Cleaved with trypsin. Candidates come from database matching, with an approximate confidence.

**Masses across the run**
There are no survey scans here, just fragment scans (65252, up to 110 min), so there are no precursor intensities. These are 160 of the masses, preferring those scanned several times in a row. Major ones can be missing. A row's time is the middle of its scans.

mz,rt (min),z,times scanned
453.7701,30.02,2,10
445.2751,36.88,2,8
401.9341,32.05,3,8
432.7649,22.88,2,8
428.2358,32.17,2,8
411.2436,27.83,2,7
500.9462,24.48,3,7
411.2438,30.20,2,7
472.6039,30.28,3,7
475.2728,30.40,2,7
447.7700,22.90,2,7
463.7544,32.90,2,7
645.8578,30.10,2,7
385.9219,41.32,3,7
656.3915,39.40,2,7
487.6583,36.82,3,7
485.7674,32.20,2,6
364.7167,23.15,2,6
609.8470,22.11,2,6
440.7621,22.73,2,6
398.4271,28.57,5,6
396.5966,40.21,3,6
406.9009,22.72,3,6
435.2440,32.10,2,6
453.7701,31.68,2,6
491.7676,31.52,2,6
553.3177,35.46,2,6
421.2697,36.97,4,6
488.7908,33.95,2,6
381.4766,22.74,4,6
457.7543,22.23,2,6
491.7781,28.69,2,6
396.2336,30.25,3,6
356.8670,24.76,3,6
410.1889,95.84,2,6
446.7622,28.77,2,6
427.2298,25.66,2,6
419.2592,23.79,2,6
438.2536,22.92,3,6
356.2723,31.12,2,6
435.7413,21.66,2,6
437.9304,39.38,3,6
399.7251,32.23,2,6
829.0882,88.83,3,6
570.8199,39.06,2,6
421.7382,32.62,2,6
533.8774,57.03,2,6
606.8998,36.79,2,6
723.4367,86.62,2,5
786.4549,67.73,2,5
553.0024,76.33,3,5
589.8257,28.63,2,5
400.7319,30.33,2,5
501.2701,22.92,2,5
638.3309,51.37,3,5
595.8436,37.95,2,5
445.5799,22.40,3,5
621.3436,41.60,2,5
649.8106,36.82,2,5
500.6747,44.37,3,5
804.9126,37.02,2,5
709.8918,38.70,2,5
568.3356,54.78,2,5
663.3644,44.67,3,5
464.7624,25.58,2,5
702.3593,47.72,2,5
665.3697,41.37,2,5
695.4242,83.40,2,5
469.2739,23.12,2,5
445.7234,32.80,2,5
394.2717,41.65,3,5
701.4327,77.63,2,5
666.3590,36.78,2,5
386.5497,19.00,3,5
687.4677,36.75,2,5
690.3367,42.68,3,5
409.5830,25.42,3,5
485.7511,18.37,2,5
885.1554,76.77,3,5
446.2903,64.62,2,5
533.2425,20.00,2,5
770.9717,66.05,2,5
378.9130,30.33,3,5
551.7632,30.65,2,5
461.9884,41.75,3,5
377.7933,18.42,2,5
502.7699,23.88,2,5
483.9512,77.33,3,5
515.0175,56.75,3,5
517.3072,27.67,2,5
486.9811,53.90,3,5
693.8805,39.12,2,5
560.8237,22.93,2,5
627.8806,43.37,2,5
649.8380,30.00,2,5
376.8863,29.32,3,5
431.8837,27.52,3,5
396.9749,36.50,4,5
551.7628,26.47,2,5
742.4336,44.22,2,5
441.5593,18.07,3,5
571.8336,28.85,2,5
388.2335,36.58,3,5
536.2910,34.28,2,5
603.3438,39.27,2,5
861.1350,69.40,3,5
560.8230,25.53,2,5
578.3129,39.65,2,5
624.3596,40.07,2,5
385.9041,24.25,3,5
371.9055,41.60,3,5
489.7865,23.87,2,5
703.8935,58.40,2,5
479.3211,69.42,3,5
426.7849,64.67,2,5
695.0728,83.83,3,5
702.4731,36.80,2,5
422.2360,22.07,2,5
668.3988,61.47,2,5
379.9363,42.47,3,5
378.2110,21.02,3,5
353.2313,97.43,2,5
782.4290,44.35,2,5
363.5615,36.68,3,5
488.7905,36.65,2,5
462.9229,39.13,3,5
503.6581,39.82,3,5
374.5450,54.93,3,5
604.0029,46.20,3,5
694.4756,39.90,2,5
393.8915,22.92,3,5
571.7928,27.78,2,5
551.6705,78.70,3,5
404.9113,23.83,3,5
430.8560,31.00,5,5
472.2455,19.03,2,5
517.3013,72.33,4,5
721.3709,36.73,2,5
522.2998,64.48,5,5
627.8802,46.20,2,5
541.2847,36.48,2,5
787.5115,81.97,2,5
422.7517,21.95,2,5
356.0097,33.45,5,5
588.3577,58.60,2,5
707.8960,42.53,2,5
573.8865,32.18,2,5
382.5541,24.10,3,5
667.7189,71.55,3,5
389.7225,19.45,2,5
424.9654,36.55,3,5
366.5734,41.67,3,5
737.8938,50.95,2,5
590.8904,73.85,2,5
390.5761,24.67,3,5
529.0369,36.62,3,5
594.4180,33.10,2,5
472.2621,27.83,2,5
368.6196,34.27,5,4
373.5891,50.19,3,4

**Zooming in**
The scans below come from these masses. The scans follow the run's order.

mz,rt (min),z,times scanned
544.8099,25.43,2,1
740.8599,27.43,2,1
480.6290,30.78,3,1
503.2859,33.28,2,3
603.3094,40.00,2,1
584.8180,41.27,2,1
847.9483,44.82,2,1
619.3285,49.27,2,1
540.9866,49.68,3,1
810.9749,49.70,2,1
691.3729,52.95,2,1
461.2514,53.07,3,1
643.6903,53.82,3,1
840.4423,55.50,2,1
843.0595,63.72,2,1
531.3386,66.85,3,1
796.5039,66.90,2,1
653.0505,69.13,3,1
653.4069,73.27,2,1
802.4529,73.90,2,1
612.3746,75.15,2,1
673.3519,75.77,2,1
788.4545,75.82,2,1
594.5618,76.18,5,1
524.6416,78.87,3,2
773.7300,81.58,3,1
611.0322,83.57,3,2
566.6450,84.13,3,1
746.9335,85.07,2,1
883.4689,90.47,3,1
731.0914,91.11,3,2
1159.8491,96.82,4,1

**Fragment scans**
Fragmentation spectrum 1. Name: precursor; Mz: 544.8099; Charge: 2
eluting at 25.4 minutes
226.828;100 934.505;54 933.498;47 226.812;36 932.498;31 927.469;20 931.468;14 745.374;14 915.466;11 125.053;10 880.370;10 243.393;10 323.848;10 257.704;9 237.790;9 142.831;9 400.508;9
Proposed peptides: no peptide assigned

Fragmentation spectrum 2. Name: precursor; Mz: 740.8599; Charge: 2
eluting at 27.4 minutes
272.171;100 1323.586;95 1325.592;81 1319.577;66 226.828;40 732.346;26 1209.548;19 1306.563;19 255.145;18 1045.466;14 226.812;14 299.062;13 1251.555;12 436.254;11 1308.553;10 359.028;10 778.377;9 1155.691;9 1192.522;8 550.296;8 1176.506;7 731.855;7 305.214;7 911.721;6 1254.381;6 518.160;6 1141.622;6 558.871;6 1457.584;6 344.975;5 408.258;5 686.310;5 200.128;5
Proposed peptides:
* [+304.2071]-MNNNNSTEPR	probable
Explained peaks:
- y2, 272.171
- precursor-17^2, 732.346
- b8, 1209.548
- y2-17, 255.145
- y9, 1045.466
- b1, 436.254
- b4, 778.377
- b8-17, 1192.522
- b2, 550.296
- precursor-18^2, 731.855
- intact tag, 305.214
- a1, 408.258
- y6-17, 686.310

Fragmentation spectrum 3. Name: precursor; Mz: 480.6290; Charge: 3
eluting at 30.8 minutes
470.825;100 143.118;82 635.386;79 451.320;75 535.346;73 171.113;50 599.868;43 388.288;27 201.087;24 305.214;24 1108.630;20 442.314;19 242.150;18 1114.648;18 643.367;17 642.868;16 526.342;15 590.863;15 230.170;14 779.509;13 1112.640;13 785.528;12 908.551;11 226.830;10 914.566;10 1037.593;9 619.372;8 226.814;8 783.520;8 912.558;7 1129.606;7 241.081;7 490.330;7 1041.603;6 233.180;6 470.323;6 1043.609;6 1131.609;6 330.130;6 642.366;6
Proposed peptides:
* AVAEEGK[+304.2071]K[+304.2071]	confident
Explained peaks:
- y3^2, 470.825
- a2, 143.118
- y6^2, 635.386
- y1, 451.320
- y4^2, 535.346
- b2, 171.113
- y5^2, 599.868
- internal AE, 201.087
- intact tag, 305.214
- y2^2, 442.314
- b3, 242.150
- y4-18^2, 526.342
- y5-18^2, 590.863
- internal EGK[+304.2071], 619.372
- internal GK[+304.2071], 490.330
- internal AEE, 330.130

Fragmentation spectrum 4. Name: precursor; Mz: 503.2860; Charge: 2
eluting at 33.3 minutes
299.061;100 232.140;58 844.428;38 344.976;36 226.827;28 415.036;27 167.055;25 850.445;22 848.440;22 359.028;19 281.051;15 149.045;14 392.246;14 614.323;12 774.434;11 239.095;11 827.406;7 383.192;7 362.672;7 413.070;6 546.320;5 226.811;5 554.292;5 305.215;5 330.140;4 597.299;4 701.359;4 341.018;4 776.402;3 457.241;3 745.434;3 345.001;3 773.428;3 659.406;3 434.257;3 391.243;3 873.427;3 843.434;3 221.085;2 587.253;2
Proposed peptides:
* [+304.2071]-SPGLDGR	probable
Explained peaks:
- y2, 232.140
- b1, 392.246
- y6, 614.323
- b5, 774.434
- internal PGLD, 383.192
- b3, 546.320
- intact tag, 305.215
- y3-17, 330.140
- y6-17, 597.299
- b4, 659.406

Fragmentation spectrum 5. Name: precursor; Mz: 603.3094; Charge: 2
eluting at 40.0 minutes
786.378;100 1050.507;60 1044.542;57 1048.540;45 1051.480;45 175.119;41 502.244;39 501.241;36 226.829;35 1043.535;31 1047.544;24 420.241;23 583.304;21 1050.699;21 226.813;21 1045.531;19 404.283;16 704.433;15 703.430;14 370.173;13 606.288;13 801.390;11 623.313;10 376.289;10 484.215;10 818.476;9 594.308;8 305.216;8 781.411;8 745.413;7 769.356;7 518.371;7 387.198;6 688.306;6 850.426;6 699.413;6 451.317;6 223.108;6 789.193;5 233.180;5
Proposed peptides:
* [+304.2071]-DYPTSYR	possible
Explained peaks:
- y6, 786.378
- y1, 175.119
- b1, 420.241
- b2, 583.304
- y5-17, 606.288
- y5, 623.313
- precursor-18^2, 594.308
- intact tag, 305.216
- b4, 781.411
- y6-17, 769.356
- b5-18, 850.426

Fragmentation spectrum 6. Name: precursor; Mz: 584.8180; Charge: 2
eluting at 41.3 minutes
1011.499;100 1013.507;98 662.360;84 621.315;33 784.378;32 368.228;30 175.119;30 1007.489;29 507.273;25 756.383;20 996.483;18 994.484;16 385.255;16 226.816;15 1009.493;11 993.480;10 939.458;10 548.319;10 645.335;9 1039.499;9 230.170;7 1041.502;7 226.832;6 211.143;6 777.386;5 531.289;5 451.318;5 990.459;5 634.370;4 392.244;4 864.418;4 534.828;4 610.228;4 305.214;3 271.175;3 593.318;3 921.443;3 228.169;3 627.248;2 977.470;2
Proposed peptides:
* [+304.2071]-SDNYPLR	confident
Explained peaks:
- y5, 662.360
- b3, 621.315
- b4, 784.378
- y3-17, 368.228
- y1, 175.119
- b2, 507.273
- a4, 756.383
- y3, 385.255
- y4, 548.319
- y5-17, 645.335
- internal PL, 211.143
- y6, 777.386
- y4-17, 531.289
- b1, 392.244
- intact tag, 305.214
- y2-17, 271.175
- a3, 593.318

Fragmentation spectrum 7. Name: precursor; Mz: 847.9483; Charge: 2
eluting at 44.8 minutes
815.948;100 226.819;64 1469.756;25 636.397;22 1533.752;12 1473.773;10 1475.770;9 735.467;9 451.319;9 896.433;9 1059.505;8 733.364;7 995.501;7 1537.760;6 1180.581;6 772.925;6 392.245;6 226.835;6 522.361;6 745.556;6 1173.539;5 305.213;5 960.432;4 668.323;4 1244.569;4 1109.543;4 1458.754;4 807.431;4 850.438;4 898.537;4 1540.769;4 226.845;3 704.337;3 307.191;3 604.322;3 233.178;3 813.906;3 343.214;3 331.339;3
Proposed peptides:
* [+304.2071]-SM[+15.9949]EEYVNAK[+304.2071]	confident
Explained peaks:
- precursor-64^2, 815.948
- y3, 636.397
- y4, 735.467
- y1, 451.319
- b5-64, 896.433
- b6, 1059.505
- b4-64, 733.364
- b6-64, 995.501
- b8-64, 1180.581
- b1, 392.245
- y2, 522.361
- b7, 1173.539
- intact tag, 305.213
- b5, 960.432
- b3, 668.323
- b8, 1244.569
- b7-64, 1109.543
- y5, 898.537
- b3-64, 604.322

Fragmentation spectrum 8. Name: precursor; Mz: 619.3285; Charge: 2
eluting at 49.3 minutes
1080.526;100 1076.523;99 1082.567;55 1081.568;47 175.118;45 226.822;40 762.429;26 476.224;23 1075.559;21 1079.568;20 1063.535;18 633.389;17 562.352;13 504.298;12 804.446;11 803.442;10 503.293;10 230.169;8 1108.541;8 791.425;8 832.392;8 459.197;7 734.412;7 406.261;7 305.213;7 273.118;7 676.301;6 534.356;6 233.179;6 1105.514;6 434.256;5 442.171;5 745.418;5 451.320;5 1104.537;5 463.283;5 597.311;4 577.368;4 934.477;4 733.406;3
Proposed peptides:
* [+304.2071]-TGVAEWDR	confident
Explained peaks:
- y1, 175.118
- b5, 762.429
- y3, 476.224
- b7, 1063.535
- b4, 633.389
- b3, 562.352
- y7, 832.392
- y3-17, 459.197
- b1, 406.261
- intact tag, 305.213
- y2-17, 273.118
- y5, 676.301
- a3, 534.356
- b2, 463.283

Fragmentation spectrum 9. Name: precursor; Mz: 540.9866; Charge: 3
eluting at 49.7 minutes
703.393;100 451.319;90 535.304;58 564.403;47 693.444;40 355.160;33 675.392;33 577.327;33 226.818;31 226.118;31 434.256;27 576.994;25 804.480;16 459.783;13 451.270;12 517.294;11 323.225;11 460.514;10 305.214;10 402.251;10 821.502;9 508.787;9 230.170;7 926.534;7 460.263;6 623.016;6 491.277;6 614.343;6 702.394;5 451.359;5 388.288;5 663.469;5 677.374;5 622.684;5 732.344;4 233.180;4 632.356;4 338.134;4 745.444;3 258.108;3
Proposed peptides:
* [+304.2071]-ETPAPQEIK[+304.2071]	confident
Explained peaks:
- b4, 703.393
- y1, 451.319
- b2, 535.304
- y2, 564.403
- y3, 693.444
- internal PQE, 355.160
- internal PQ, 226.118
- b1, 434.256
- y4-17, 804.480
- y5^2, 459.783
- y5-17^2, 451.270
- b2-18, 517.294
- intact tag, 305.214
- y4-18^2, 402.251
- y4, 821.502
- b3-18, 614.343
- b3, 632.356
- internal QE, 258.108

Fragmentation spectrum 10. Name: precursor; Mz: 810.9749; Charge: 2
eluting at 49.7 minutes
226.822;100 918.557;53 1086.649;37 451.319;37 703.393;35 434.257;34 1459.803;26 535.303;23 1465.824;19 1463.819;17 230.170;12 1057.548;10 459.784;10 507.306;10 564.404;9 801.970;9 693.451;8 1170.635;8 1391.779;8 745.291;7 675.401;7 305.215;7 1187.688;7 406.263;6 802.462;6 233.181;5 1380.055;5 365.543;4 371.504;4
Same neutral mass as scan 9, in a different charge state and at about the same time. The peaks in common include that scan's b1, b2, b4, y1, y2, y3 and y5^2.
Proposed peptides:
* [+304.2071]-ETPAPQEIK[+304.2071]	confident
Explained peaks:
- y5, 918.557
- y7, 1086.649
- y1, 451.319
- b4, 703.393
- b1, 434.257
- b2, 535.303
- b7, 1057.548
- y5^2, 459.784
- a2, 507.306
- y2, 564.404
- precursor-18^2, 801.970
- y3, 693.451
- b8, 1170.635
- a4, 675.401
- intact tag, 305.215
- y8, 1187.688
- a1, 406.263
- precursor-17^2, 802.462

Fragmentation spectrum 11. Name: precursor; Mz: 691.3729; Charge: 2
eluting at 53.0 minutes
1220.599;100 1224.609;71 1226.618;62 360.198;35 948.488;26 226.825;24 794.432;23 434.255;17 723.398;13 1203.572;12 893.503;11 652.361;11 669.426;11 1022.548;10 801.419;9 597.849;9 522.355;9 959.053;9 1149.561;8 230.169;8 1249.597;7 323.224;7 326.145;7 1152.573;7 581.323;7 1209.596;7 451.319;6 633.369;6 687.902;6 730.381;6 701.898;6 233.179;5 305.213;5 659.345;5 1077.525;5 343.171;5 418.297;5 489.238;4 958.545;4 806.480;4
Proposed peptides:
* [+304.2071]-EFAAAVEGQR	confident
Explained peaks:
- y3, 360.198
- y9, 948.488
- b5, 794.432
- b1, 434.255
- b4, 723.398
- b6, 893.503
- b3, 652.361
- b7, 1022.548
- y8, 801.419
- b2, 581.323
- y7, 730.381
- intact tag, 305.213
- y6, 659.345
- y3-17, 343.171
- y4, 489.238

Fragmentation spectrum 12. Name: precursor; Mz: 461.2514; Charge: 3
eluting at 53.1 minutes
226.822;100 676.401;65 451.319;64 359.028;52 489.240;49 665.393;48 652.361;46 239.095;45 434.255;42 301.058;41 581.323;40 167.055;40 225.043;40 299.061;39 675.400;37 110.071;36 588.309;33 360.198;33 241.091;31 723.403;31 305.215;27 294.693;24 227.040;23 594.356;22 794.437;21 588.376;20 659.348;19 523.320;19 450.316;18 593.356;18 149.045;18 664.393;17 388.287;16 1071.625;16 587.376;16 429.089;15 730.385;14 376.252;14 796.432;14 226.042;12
Same neutral mass as scan 11, in a different charge state and at about the same time. Shared peaks include that scan's b2, b3, b4, b5, y3, y4, y6 and y7.
Proposed peptides:
* [+304.2071]-EFAAAVEGQR	confident
Explained peaks:
- y4, 489.240
- b3, 652.361
- b1, 434.255
- b2, 581.323
- y5, 588.309
- y3, 360.198
- b4, 723.403
- intact tag, 305.215
- b5, 794.437
- y6, 659.348
- y7, 730.385

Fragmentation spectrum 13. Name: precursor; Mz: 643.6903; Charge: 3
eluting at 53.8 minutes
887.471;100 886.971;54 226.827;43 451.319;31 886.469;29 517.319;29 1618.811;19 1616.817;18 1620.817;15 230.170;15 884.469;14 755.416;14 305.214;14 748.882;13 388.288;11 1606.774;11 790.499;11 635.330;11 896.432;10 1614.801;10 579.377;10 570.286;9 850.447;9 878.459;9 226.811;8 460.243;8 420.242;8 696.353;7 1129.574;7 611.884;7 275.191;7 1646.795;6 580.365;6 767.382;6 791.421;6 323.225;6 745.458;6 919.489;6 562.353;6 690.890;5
Proposed peptides:
* [+304.2071]-DEFAESRPLEK[+304.2071]	confident
Explained peaks:
- y1, 451.319
- y6^2, 517.319
- y10^2, 755.416
- intact tag, 305.214
- y4, 790.499
- b5, 896.432
- b7^2, 570.286
- b1, 420.242
- b3, 696.353
- y2, 580.365
- b4, 767.382
- y2-18, 562.353
- y9^2, 690.890

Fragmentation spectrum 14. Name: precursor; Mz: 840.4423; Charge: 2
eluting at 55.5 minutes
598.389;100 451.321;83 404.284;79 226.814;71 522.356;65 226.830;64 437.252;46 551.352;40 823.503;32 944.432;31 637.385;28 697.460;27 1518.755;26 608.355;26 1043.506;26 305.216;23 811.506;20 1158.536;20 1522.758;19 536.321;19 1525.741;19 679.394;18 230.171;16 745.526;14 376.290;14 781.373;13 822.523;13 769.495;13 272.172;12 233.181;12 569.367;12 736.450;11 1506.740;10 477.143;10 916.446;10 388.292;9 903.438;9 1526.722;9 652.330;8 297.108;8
Relative to scan 7, this peptide measures about 15.01 Da lighter. The peaks in common include that scan's y1 and y2. Shifted by that mass: scan 7's b7 to 1158.536.
Proposed peptides:
* [+304.2071]-SMEEYVN[+0.9840]AK[+304.2071]	confident
Explained peaks:
- y1, 451.321
- y2, 522.356
- b5, 944.432
- y3, 637.385
- b6, 1043.506
- intact tag, 305.216
- b7, 1158.536
- b4, 781.373
- y4, 736.450
- a5, 916.446
- b3, 652.330

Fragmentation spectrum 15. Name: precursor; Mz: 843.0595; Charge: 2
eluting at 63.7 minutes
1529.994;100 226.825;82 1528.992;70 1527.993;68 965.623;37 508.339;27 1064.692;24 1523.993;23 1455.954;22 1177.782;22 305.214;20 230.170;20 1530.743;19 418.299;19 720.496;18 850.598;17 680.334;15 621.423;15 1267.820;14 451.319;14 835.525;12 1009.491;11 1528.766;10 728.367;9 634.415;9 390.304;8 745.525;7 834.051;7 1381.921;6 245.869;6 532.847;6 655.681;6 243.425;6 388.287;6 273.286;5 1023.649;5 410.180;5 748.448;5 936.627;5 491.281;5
Proposed peptides:
* [+304.2071]-IK[+304.2071]DVIGK[+304.2071]	probable
Explained peaks:
- b3, 965.623
- y2, 508.339
- b4, 1064.692
- b5, 1177.782
- intact tag, 305.214
- b1, 418.299
- y4, 720.496
- b2, 850.598
- y3, 621.423
- y6, 1267.820
- y1, 451.319
- y5, 835.525
- y6^2, 634.415
- a1, 390.304
- precursor-18^2, 834.051
- b4^2, 532.847

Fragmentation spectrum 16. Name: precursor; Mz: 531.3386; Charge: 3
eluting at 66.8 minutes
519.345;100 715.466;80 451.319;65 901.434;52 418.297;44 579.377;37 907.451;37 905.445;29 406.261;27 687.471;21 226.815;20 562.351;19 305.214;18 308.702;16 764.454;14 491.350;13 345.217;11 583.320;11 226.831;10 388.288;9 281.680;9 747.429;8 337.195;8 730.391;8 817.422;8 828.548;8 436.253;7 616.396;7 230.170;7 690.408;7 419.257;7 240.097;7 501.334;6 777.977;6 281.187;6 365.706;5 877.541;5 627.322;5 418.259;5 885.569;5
Proposed peptides:
* [+304.2071]-TLPVLGQQK[+304.2071]	confident
Explained peaks:
- b2, 519.345
- b4, 715.466
- y1, 451.319
- y2, 579.377
- b1, 406.261
- a4, 687.471
- y2-17, 562.351
- intact tag, 305.214
- y4, 764.454
- a2, 491.350
- y2-17^2, 281.680
- y4-17, 747.429
- b5, 828.548
- b3, 616.396
- y3-17, 690.408
- b2-18, 501.334
- y5, 877.541
- b6, 885.569

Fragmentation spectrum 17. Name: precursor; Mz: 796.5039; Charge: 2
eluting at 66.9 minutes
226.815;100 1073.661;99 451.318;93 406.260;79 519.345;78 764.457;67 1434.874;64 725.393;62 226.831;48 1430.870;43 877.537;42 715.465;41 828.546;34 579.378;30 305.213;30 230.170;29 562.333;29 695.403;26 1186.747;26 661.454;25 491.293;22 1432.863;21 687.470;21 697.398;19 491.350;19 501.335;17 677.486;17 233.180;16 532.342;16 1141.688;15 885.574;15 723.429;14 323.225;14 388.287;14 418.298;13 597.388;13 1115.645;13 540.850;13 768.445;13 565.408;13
Same neutral mass as scan 16, in a different charge state and at about the same time. Recurring here: scan 16's b2, b4, b5, b6, y1, y2, y4 and y5.
Proposed peptides:
* [+304.2071]-TLPVLGQQK[+304.2071]	confident
Explained peaks:
- y7, 1073.661
- y1, 451.318
- b1, 406.260
- b2, 519.345
- y4, 764.457
- y5, 877.537
- b4, 715.465
- b5, 828.546
- y2, 579.378
- intact tag, 305.213
- y8, 1186.747
- a4, 687.470
- a2, 491.350
- b2-18, 501.335
- b8, 1141.688
- b6, 885.574

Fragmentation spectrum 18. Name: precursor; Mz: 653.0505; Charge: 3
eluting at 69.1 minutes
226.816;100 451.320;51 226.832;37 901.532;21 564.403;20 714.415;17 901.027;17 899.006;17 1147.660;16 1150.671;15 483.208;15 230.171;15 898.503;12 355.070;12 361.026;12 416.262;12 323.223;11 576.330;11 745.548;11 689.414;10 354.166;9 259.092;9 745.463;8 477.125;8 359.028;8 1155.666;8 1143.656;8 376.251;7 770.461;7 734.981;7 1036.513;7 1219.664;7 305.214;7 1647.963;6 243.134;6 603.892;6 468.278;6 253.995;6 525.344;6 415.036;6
Proposed peptides: unknown

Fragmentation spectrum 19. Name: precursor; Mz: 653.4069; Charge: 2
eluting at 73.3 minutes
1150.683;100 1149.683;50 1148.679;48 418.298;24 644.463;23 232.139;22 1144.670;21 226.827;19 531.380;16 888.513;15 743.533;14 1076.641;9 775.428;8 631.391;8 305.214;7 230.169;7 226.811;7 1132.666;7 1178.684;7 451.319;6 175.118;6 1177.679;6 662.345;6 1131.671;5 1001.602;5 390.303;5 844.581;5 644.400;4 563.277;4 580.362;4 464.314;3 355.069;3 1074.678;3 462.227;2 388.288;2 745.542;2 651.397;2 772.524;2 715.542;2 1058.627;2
Proposed peptides:
* [+304.2071]-LLLVTTEGR	confident
Explained peaks:
- b1, 418.298
- b3, 644.463
- y2, 232.139
- b2, 531.380
- y8, 888.513
- b4, 743.533
- y7, 775.428
- intact tag, 305.214
- y1, 175.118
- y6, 662.345
- a1, 390.303
- b5, 844.581
- precursor-18^2, 644.400
- y5, 563.277
- b7, 1074.678
- y4, 462.227
- a4, 715.542

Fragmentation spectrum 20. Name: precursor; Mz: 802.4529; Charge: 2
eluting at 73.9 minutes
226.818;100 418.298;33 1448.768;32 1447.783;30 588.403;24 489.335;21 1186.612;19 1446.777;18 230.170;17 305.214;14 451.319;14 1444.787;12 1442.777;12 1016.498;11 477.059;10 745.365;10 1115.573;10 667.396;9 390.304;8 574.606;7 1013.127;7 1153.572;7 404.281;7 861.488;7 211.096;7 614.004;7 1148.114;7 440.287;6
Proposed peptides:
* [+304.2071]-IAVMW[+31.9898]SEK[+304.2071]	probable
Explained peaks:
- b1, 418.298
- b3, 588.403
- b2, 489.335
- y7, 1186.612
- intact tag, 305.214
- y1, 451.319
- y5, 1016.498
- y6, 1115.573
- y3, 667.396
- a1, 390.304

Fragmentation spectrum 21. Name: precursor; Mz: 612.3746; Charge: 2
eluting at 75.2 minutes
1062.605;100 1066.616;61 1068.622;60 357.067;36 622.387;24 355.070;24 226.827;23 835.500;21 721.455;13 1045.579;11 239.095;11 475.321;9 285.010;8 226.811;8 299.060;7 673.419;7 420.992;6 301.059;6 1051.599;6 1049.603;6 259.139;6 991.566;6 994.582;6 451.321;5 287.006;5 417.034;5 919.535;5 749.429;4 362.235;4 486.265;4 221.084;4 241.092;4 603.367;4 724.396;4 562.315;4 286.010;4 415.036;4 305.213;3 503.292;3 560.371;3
Proposed peptides:
* [+304.2071]-GLFVNLTR	confident
Explained peaks:
- b3, 622.387
- b5, 835.500
- b4, 721.455
- b2, 475.321
- y2-17, 259.139
- y6, 749.429
- b1, 362.235
- y4-17, 486.265
- precursor-18^2, 603.367
- intact tag, 305.213
- y4, 503.292

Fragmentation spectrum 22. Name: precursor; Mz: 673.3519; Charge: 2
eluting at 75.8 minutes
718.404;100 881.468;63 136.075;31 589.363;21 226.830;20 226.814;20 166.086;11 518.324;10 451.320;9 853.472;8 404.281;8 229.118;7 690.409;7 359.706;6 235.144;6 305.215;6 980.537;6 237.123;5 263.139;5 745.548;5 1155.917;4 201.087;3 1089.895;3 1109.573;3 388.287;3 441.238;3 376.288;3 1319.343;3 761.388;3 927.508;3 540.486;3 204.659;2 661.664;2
Proposed peptides:
* [+304.2071]-VNAEYVEAF	confident
Explained peaks:
- b4, 718.404
- b5, 881.468
- Imm-Y, 136.075
- b3, 589.363
- y1, 166.086
- b2, 518.324
- a5, 853.472
- b1, 404.281
- internal VE, 229.118
- a4, 690.409
- internal YV-28, 235.144
- intact tag, 305.215
- b6, 980.537
- y2, 237.123
- internal YV, 263.139
- internal AE, 201.087
- b7, 1109.573
- a1, 376.288

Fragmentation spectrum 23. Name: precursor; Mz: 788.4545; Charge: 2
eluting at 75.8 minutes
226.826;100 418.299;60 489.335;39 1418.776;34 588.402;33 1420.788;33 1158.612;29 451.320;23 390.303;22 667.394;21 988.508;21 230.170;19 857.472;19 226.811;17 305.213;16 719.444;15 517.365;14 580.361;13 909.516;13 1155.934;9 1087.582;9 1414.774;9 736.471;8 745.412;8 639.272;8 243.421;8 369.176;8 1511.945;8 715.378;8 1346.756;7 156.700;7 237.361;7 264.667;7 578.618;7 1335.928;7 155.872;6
Against scan 20, this peptide measures about 28.00 Da lighter. Shared peaks include that scan's b1, b2, b3, y1 and y3. Shifted by that mass: scan 20's y5 to 988.508, y6 to 1087.582, y7 to 1158.612.
Proposed peptides:
* [+304.2071]-IAVMW[+3.9949]SEK[+304.2071]	probable
Explained peaks:
- b1, 418.299
- b2, 489.335
- b3, 588.402
- y7, 1158.612
- y1, 451.320
- a1, 390.303
- y3, 667.394
- y5, 988.508
- y4, 857.472
- intact tag, 305.213
- b4, 719.444
- y2, 580.361
- b5, 909.516
- y6, 1087.582

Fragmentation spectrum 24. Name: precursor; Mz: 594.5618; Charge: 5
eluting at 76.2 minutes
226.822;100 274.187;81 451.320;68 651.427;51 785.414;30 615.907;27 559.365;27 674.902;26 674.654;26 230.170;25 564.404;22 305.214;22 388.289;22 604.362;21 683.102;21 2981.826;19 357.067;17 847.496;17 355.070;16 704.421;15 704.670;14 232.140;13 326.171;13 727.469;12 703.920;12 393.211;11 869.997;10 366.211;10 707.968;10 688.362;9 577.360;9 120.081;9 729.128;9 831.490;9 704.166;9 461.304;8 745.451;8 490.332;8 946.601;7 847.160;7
Proposed peptides:
* [+304.2071]-LK[+304.2071]D[-18.0106]GLLAIAEK[+304.2071]HPEIGDVR	unlikely
Explained peaks:
- y2, 274.187
- b7^2, 651.427
- y7, 785.414
- b6^2, 615.907
- b5^2, 559.365
- intact tag, 305.214
- b11^3, 683.102
- y7^2, 393.211
- y13^2, 869.997
- b8^2, 707.968
- y6, 688.362

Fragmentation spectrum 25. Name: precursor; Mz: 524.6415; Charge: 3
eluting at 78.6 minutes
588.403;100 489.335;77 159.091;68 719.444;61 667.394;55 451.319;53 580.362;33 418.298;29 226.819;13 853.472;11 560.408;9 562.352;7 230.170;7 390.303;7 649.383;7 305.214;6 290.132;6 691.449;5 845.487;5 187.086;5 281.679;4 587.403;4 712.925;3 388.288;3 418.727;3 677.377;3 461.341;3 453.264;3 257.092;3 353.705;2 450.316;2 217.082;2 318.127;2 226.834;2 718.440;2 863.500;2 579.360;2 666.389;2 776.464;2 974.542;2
Against scan 23, the neutral mass is about 3.99 Da lighter. Shared peaks include that scan's b1, b2, b3, b4, y1, y2 and y3. Moved by the same mass: that scan's y4 to 853.472.
Proposed peptides:
* [+304.2071]-IAVMWSEK[+304.2071]	confident
Explained peaks:
- b3, 588.403
- b2, 489.335
- Imm-W, 159.091
- b4, 719.444
- y3, 667.394
- y1, 451.319
- y2, 580.362
- b1, 418.298
- y4, 853.472
- a3, 560.408
- y2-18, 562.352
- a1, 390.303
- y3-18, 649.383
- intact tag, 305.214
- internal MW-28, 290.132
- a4, 691.449
- y2-18^2, 281.679
- y4-17^2, 418.727
- a2, 461.341
- internal SE, 217.082
- internal MW, 318.127
- b6-18, 974.542

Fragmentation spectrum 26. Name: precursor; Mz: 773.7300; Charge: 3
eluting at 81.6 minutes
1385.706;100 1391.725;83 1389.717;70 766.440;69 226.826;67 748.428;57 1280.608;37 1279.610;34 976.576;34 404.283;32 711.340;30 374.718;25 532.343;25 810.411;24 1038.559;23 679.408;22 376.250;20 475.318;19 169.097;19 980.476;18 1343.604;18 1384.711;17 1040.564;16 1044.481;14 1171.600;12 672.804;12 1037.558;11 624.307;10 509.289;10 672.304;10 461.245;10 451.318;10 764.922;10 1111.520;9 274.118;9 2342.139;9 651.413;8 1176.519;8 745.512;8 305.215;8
Proposed peptides:
* [+304.2071]-VAGFSPIPAMSM[+15.9949]VSYASGAR	probable
Explained peaks:
- b5, 766.440
- b5-18, 748.428
- y13-64+i, 1280.608
- y13-64, 1279.610
- b7, 976.576
- b1, 404.283
- y7, 711.340
- b3, 532.343
- y8, 810.411
- b4, 679.408
- b2, 475.318
- y10-64, 980.476
- y13, 1343.604
- y10, 1044.481
- y13^2+i, 672.804
- y6, 624.307
- y13^2, 672.304
- y5, 461.245
- y11-64, 1111.520
- a4, 651.413
- intact tag, 305.215

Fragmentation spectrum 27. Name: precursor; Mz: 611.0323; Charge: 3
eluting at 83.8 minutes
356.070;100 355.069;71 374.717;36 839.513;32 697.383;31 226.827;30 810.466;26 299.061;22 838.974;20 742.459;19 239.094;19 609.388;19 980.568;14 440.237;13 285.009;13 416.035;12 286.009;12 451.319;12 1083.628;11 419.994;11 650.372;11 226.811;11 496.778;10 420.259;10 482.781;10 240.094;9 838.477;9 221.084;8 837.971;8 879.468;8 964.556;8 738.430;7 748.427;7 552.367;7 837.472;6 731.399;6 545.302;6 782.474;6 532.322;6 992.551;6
Proposed peptides:
* [+304.2071]-SFTGILGLEGTK[+304.2071]	confident
Explained peaks:
- b4, 697.383
- b5, 810.466
- y3, 609.388
- b7, 980.568
- y1, 451.319
- y4, 738.430
- y2, 552.367
- a5, 782.474

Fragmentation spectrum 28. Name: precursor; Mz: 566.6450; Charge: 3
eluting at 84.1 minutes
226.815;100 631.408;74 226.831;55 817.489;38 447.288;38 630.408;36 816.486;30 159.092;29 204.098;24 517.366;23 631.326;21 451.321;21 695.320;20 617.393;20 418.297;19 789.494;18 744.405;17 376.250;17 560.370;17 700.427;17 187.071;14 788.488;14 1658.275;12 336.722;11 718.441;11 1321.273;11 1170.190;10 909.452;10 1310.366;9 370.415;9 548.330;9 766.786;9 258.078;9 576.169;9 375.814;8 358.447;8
Proposed peptides:
* [+304.2071]-AALGTATLM[+15.9949]ELMR	likely
* [+304.2071]-AALGTATLMELM[+15.9949]R	unlikely
Too few site-determining ions to place the modification firmly.
Explained peaks (best match):
- b2, 447.288
- y5-64, 631.326
- y5, 695.320
- b4, 617.393
- y6-64, 744.405
- b1, 376.250
- b3, 560.370
- b5-18, 700.427
- b5, 718.441
- y7, 909.452

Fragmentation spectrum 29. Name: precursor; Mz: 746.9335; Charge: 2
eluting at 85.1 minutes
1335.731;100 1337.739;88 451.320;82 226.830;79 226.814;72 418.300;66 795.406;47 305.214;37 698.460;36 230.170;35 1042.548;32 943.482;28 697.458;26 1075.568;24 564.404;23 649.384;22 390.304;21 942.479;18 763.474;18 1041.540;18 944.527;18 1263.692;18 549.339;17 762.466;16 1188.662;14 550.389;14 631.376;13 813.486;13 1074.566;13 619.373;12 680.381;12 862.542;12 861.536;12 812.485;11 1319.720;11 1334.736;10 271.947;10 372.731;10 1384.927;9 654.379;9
Proposed peptides:
* [+304.2071]-LMMDFVK[+304.2071] at M+1	confident
Explained peaks:
- y1, 451.320
- b1, 418.300
- b4, 795.406
- intact tag, 305.214
- y3+i, 698.460
- b6+i, 1042.548
- b5+i, 943.482
- y3, 697.458
- y6+i, 1075.568
- a1, 390.304
- b5, 942.479
- b6, 1041.540
- b2, 549.339
- y2, 550.389
- y4+i, 813.486
- y6, 1074.566
- b3, 680.381
- y4, 812.485

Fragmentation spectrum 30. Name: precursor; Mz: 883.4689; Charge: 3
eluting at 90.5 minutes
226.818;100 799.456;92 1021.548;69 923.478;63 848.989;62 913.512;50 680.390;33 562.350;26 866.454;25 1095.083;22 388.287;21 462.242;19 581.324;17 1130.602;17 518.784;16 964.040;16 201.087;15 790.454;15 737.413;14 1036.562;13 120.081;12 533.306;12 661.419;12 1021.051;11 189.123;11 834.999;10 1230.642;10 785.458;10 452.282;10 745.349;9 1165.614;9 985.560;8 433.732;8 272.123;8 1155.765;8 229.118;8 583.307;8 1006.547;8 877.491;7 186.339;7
Proposed peptides:
* [+304.2071]-FEVGEGIEK[+304.2071]VETDFAAEVA	confident
Explained peaks:
- b9^2, 799.456
- b13^2, 1021.548
- b6, 923.478
- b10^2, 848.989
- b11^2, 913.512
- b3, 680.390
- internal EK[+304.2071], 562.350
- b5, 866.454
- b14^2, 1095.083
- b2, 581.324
- b15^2, 1130.602
- b12^2, 964.040
- internal AE, 201.087
- b9-18^2, 790.454
- b4, 737.413
- b7, 1036.562
- Imm-F, 120.081
- internal EK[+304.2071]V, 661.419
- y2, 189.123
- b17^2, 1230.642
- b1, 452.282
- b8, 1165.614
- internal AAE, 272.123
- internal EV, 229.118

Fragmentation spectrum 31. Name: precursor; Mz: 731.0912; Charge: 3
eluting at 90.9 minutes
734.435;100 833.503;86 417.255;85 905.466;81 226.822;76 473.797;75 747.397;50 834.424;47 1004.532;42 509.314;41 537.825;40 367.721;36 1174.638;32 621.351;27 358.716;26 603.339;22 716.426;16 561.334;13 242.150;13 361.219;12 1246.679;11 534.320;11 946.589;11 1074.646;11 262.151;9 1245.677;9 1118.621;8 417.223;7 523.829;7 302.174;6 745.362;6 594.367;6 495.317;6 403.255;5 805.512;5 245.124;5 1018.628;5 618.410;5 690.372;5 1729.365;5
Proposed peptides:
* [+304.2071]-ASASLVLAGLVASGETVVSR	confident
Explained peaks:
- b5, 734.435
- b6, 833.503
- y9, 905.466
- y7, 747.397
- y8, 834.424
- y10, 1004.532
- y12, 1174.638
- b4, 621.351
- b4-18, 603.339
- b5-18, 716.426
- y5, 561.334
- internal LAG, 242.150
- y3, 361.219
- y13+i, 1246.679
- b3, 534.320
- b7, 946.589
- b9, 1074.646
- y2, 262.151
- y13, 1245.677
- a6, 805.512
- y2-17, 245.124
- y6, 690.372

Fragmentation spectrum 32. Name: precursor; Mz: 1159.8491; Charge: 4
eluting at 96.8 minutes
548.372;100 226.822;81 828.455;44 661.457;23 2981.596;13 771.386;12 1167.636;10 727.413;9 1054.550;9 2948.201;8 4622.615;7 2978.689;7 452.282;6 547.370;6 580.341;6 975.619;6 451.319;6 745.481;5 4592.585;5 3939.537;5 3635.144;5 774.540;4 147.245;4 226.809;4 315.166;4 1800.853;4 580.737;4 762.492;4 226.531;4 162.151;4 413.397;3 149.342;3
Proposed peptides:
* [+304.2071]-FQFTPELGDNSQMTFQTGGDSPGGVISSITGTVSNLLPK[+304.2071]	probable
Explained peaks:
- y2, 548.372
- b4, 828.455
- y3, 661.457
- b7, 1167.636
- b3, 727.413
- b6, 1054.550
- b1, 452.282
- b2, 580.341
- y6, 975.619
- y1, 451.319
- y4, 774.540
- internal SNL, 315.166

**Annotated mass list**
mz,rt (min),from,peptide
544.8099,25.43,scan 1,no label
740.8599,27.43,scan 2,[+304.2071]-MNNNNSTEPR
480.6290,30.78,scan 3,AVAEEGK[+304.2071]K[+304.2071]
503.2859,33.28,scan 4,[+304.2071]-SPGLDGR
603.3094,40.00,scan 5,[+304.2071]-DYPTSYR (only a guess)
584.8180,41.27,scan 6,[+304.2071]-SDNYPLR
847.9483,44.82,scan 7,[+304.2071]-SM[+15.9949]EEYVNAK[+304.2071]
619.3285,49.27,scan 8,[+304.2071]-TGVAEWDR
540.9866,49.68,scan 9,[+304.2071]-ETPAPQEIK[+304.2071]
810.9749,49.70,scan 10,[+304.2071]-ETPAPQEIK[+304.2071]
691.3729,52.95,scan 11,[+304.2071]-EFAAAVEGQR
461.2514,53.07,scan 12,[+304.2071]-EFAAAVEGQR
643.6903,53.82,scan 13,[+304.2071]-DEFAESRPLEK[+304.2071]
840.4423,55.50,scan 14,[+304.2071]-SMEEYVN[+0.9840]AK[+304.2071]
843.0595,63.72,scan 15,[+304.2071]-IK[+304.2071]DVIGK[+304.2071]
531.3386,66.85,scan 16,[+304.2071]-TLPVLGQQK[+304.2071]
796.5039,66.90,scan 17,[+304.2071]-TLPVLGQQK[+304.2071]
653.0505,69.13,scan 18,no label
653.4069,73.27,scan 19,[+304.2071]-LLLVTTEGR
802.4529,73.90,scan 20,[+304.2071]-IAVMW[+31.9898]SEK[+304.2071]
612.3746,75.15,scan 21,[+304.2071]-GLFVNLTR
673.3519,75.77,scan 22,[+304.2071]-VNAEYVEAF
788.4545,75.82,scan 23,[+304.2071]-IAVMW[+3.9949]SEK[+304.2071]
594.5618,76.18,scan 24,[+304.2071]-LK[+304.2071]D[-18.0106]GLLAIAEK[+304.2071]HPEIGDVR (only a guess)
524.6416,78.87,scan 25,[+304.2071]-IAVMWSEK[+304.2071]
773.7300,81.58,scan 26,[+304.2071]-VAGFSPIPAMSM[+15.9949]VSYASGAR
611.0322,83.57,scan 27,[+304.2071]-SFTGILGLEGTK[+304.2071]
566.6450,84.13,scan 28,[+304.2071]-AALGTATLM[+15.9949]ELMR (site uncertain)
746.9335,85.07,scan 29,[+304.2071]-LMMDFVK[+304.2071] at M+1
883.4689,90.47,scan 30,[+304.2071]-FEVGEGIEK[+304.2071]VETDFAAEVA
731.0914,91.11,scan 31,[+304.2071]-ASASLVLAGLVASGETVVSR
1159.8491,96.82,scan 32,[+304.2071]-FQFTPELGDNSQMTFQTGGDSPGGVISSITGTVSNLLPK[+304.2071]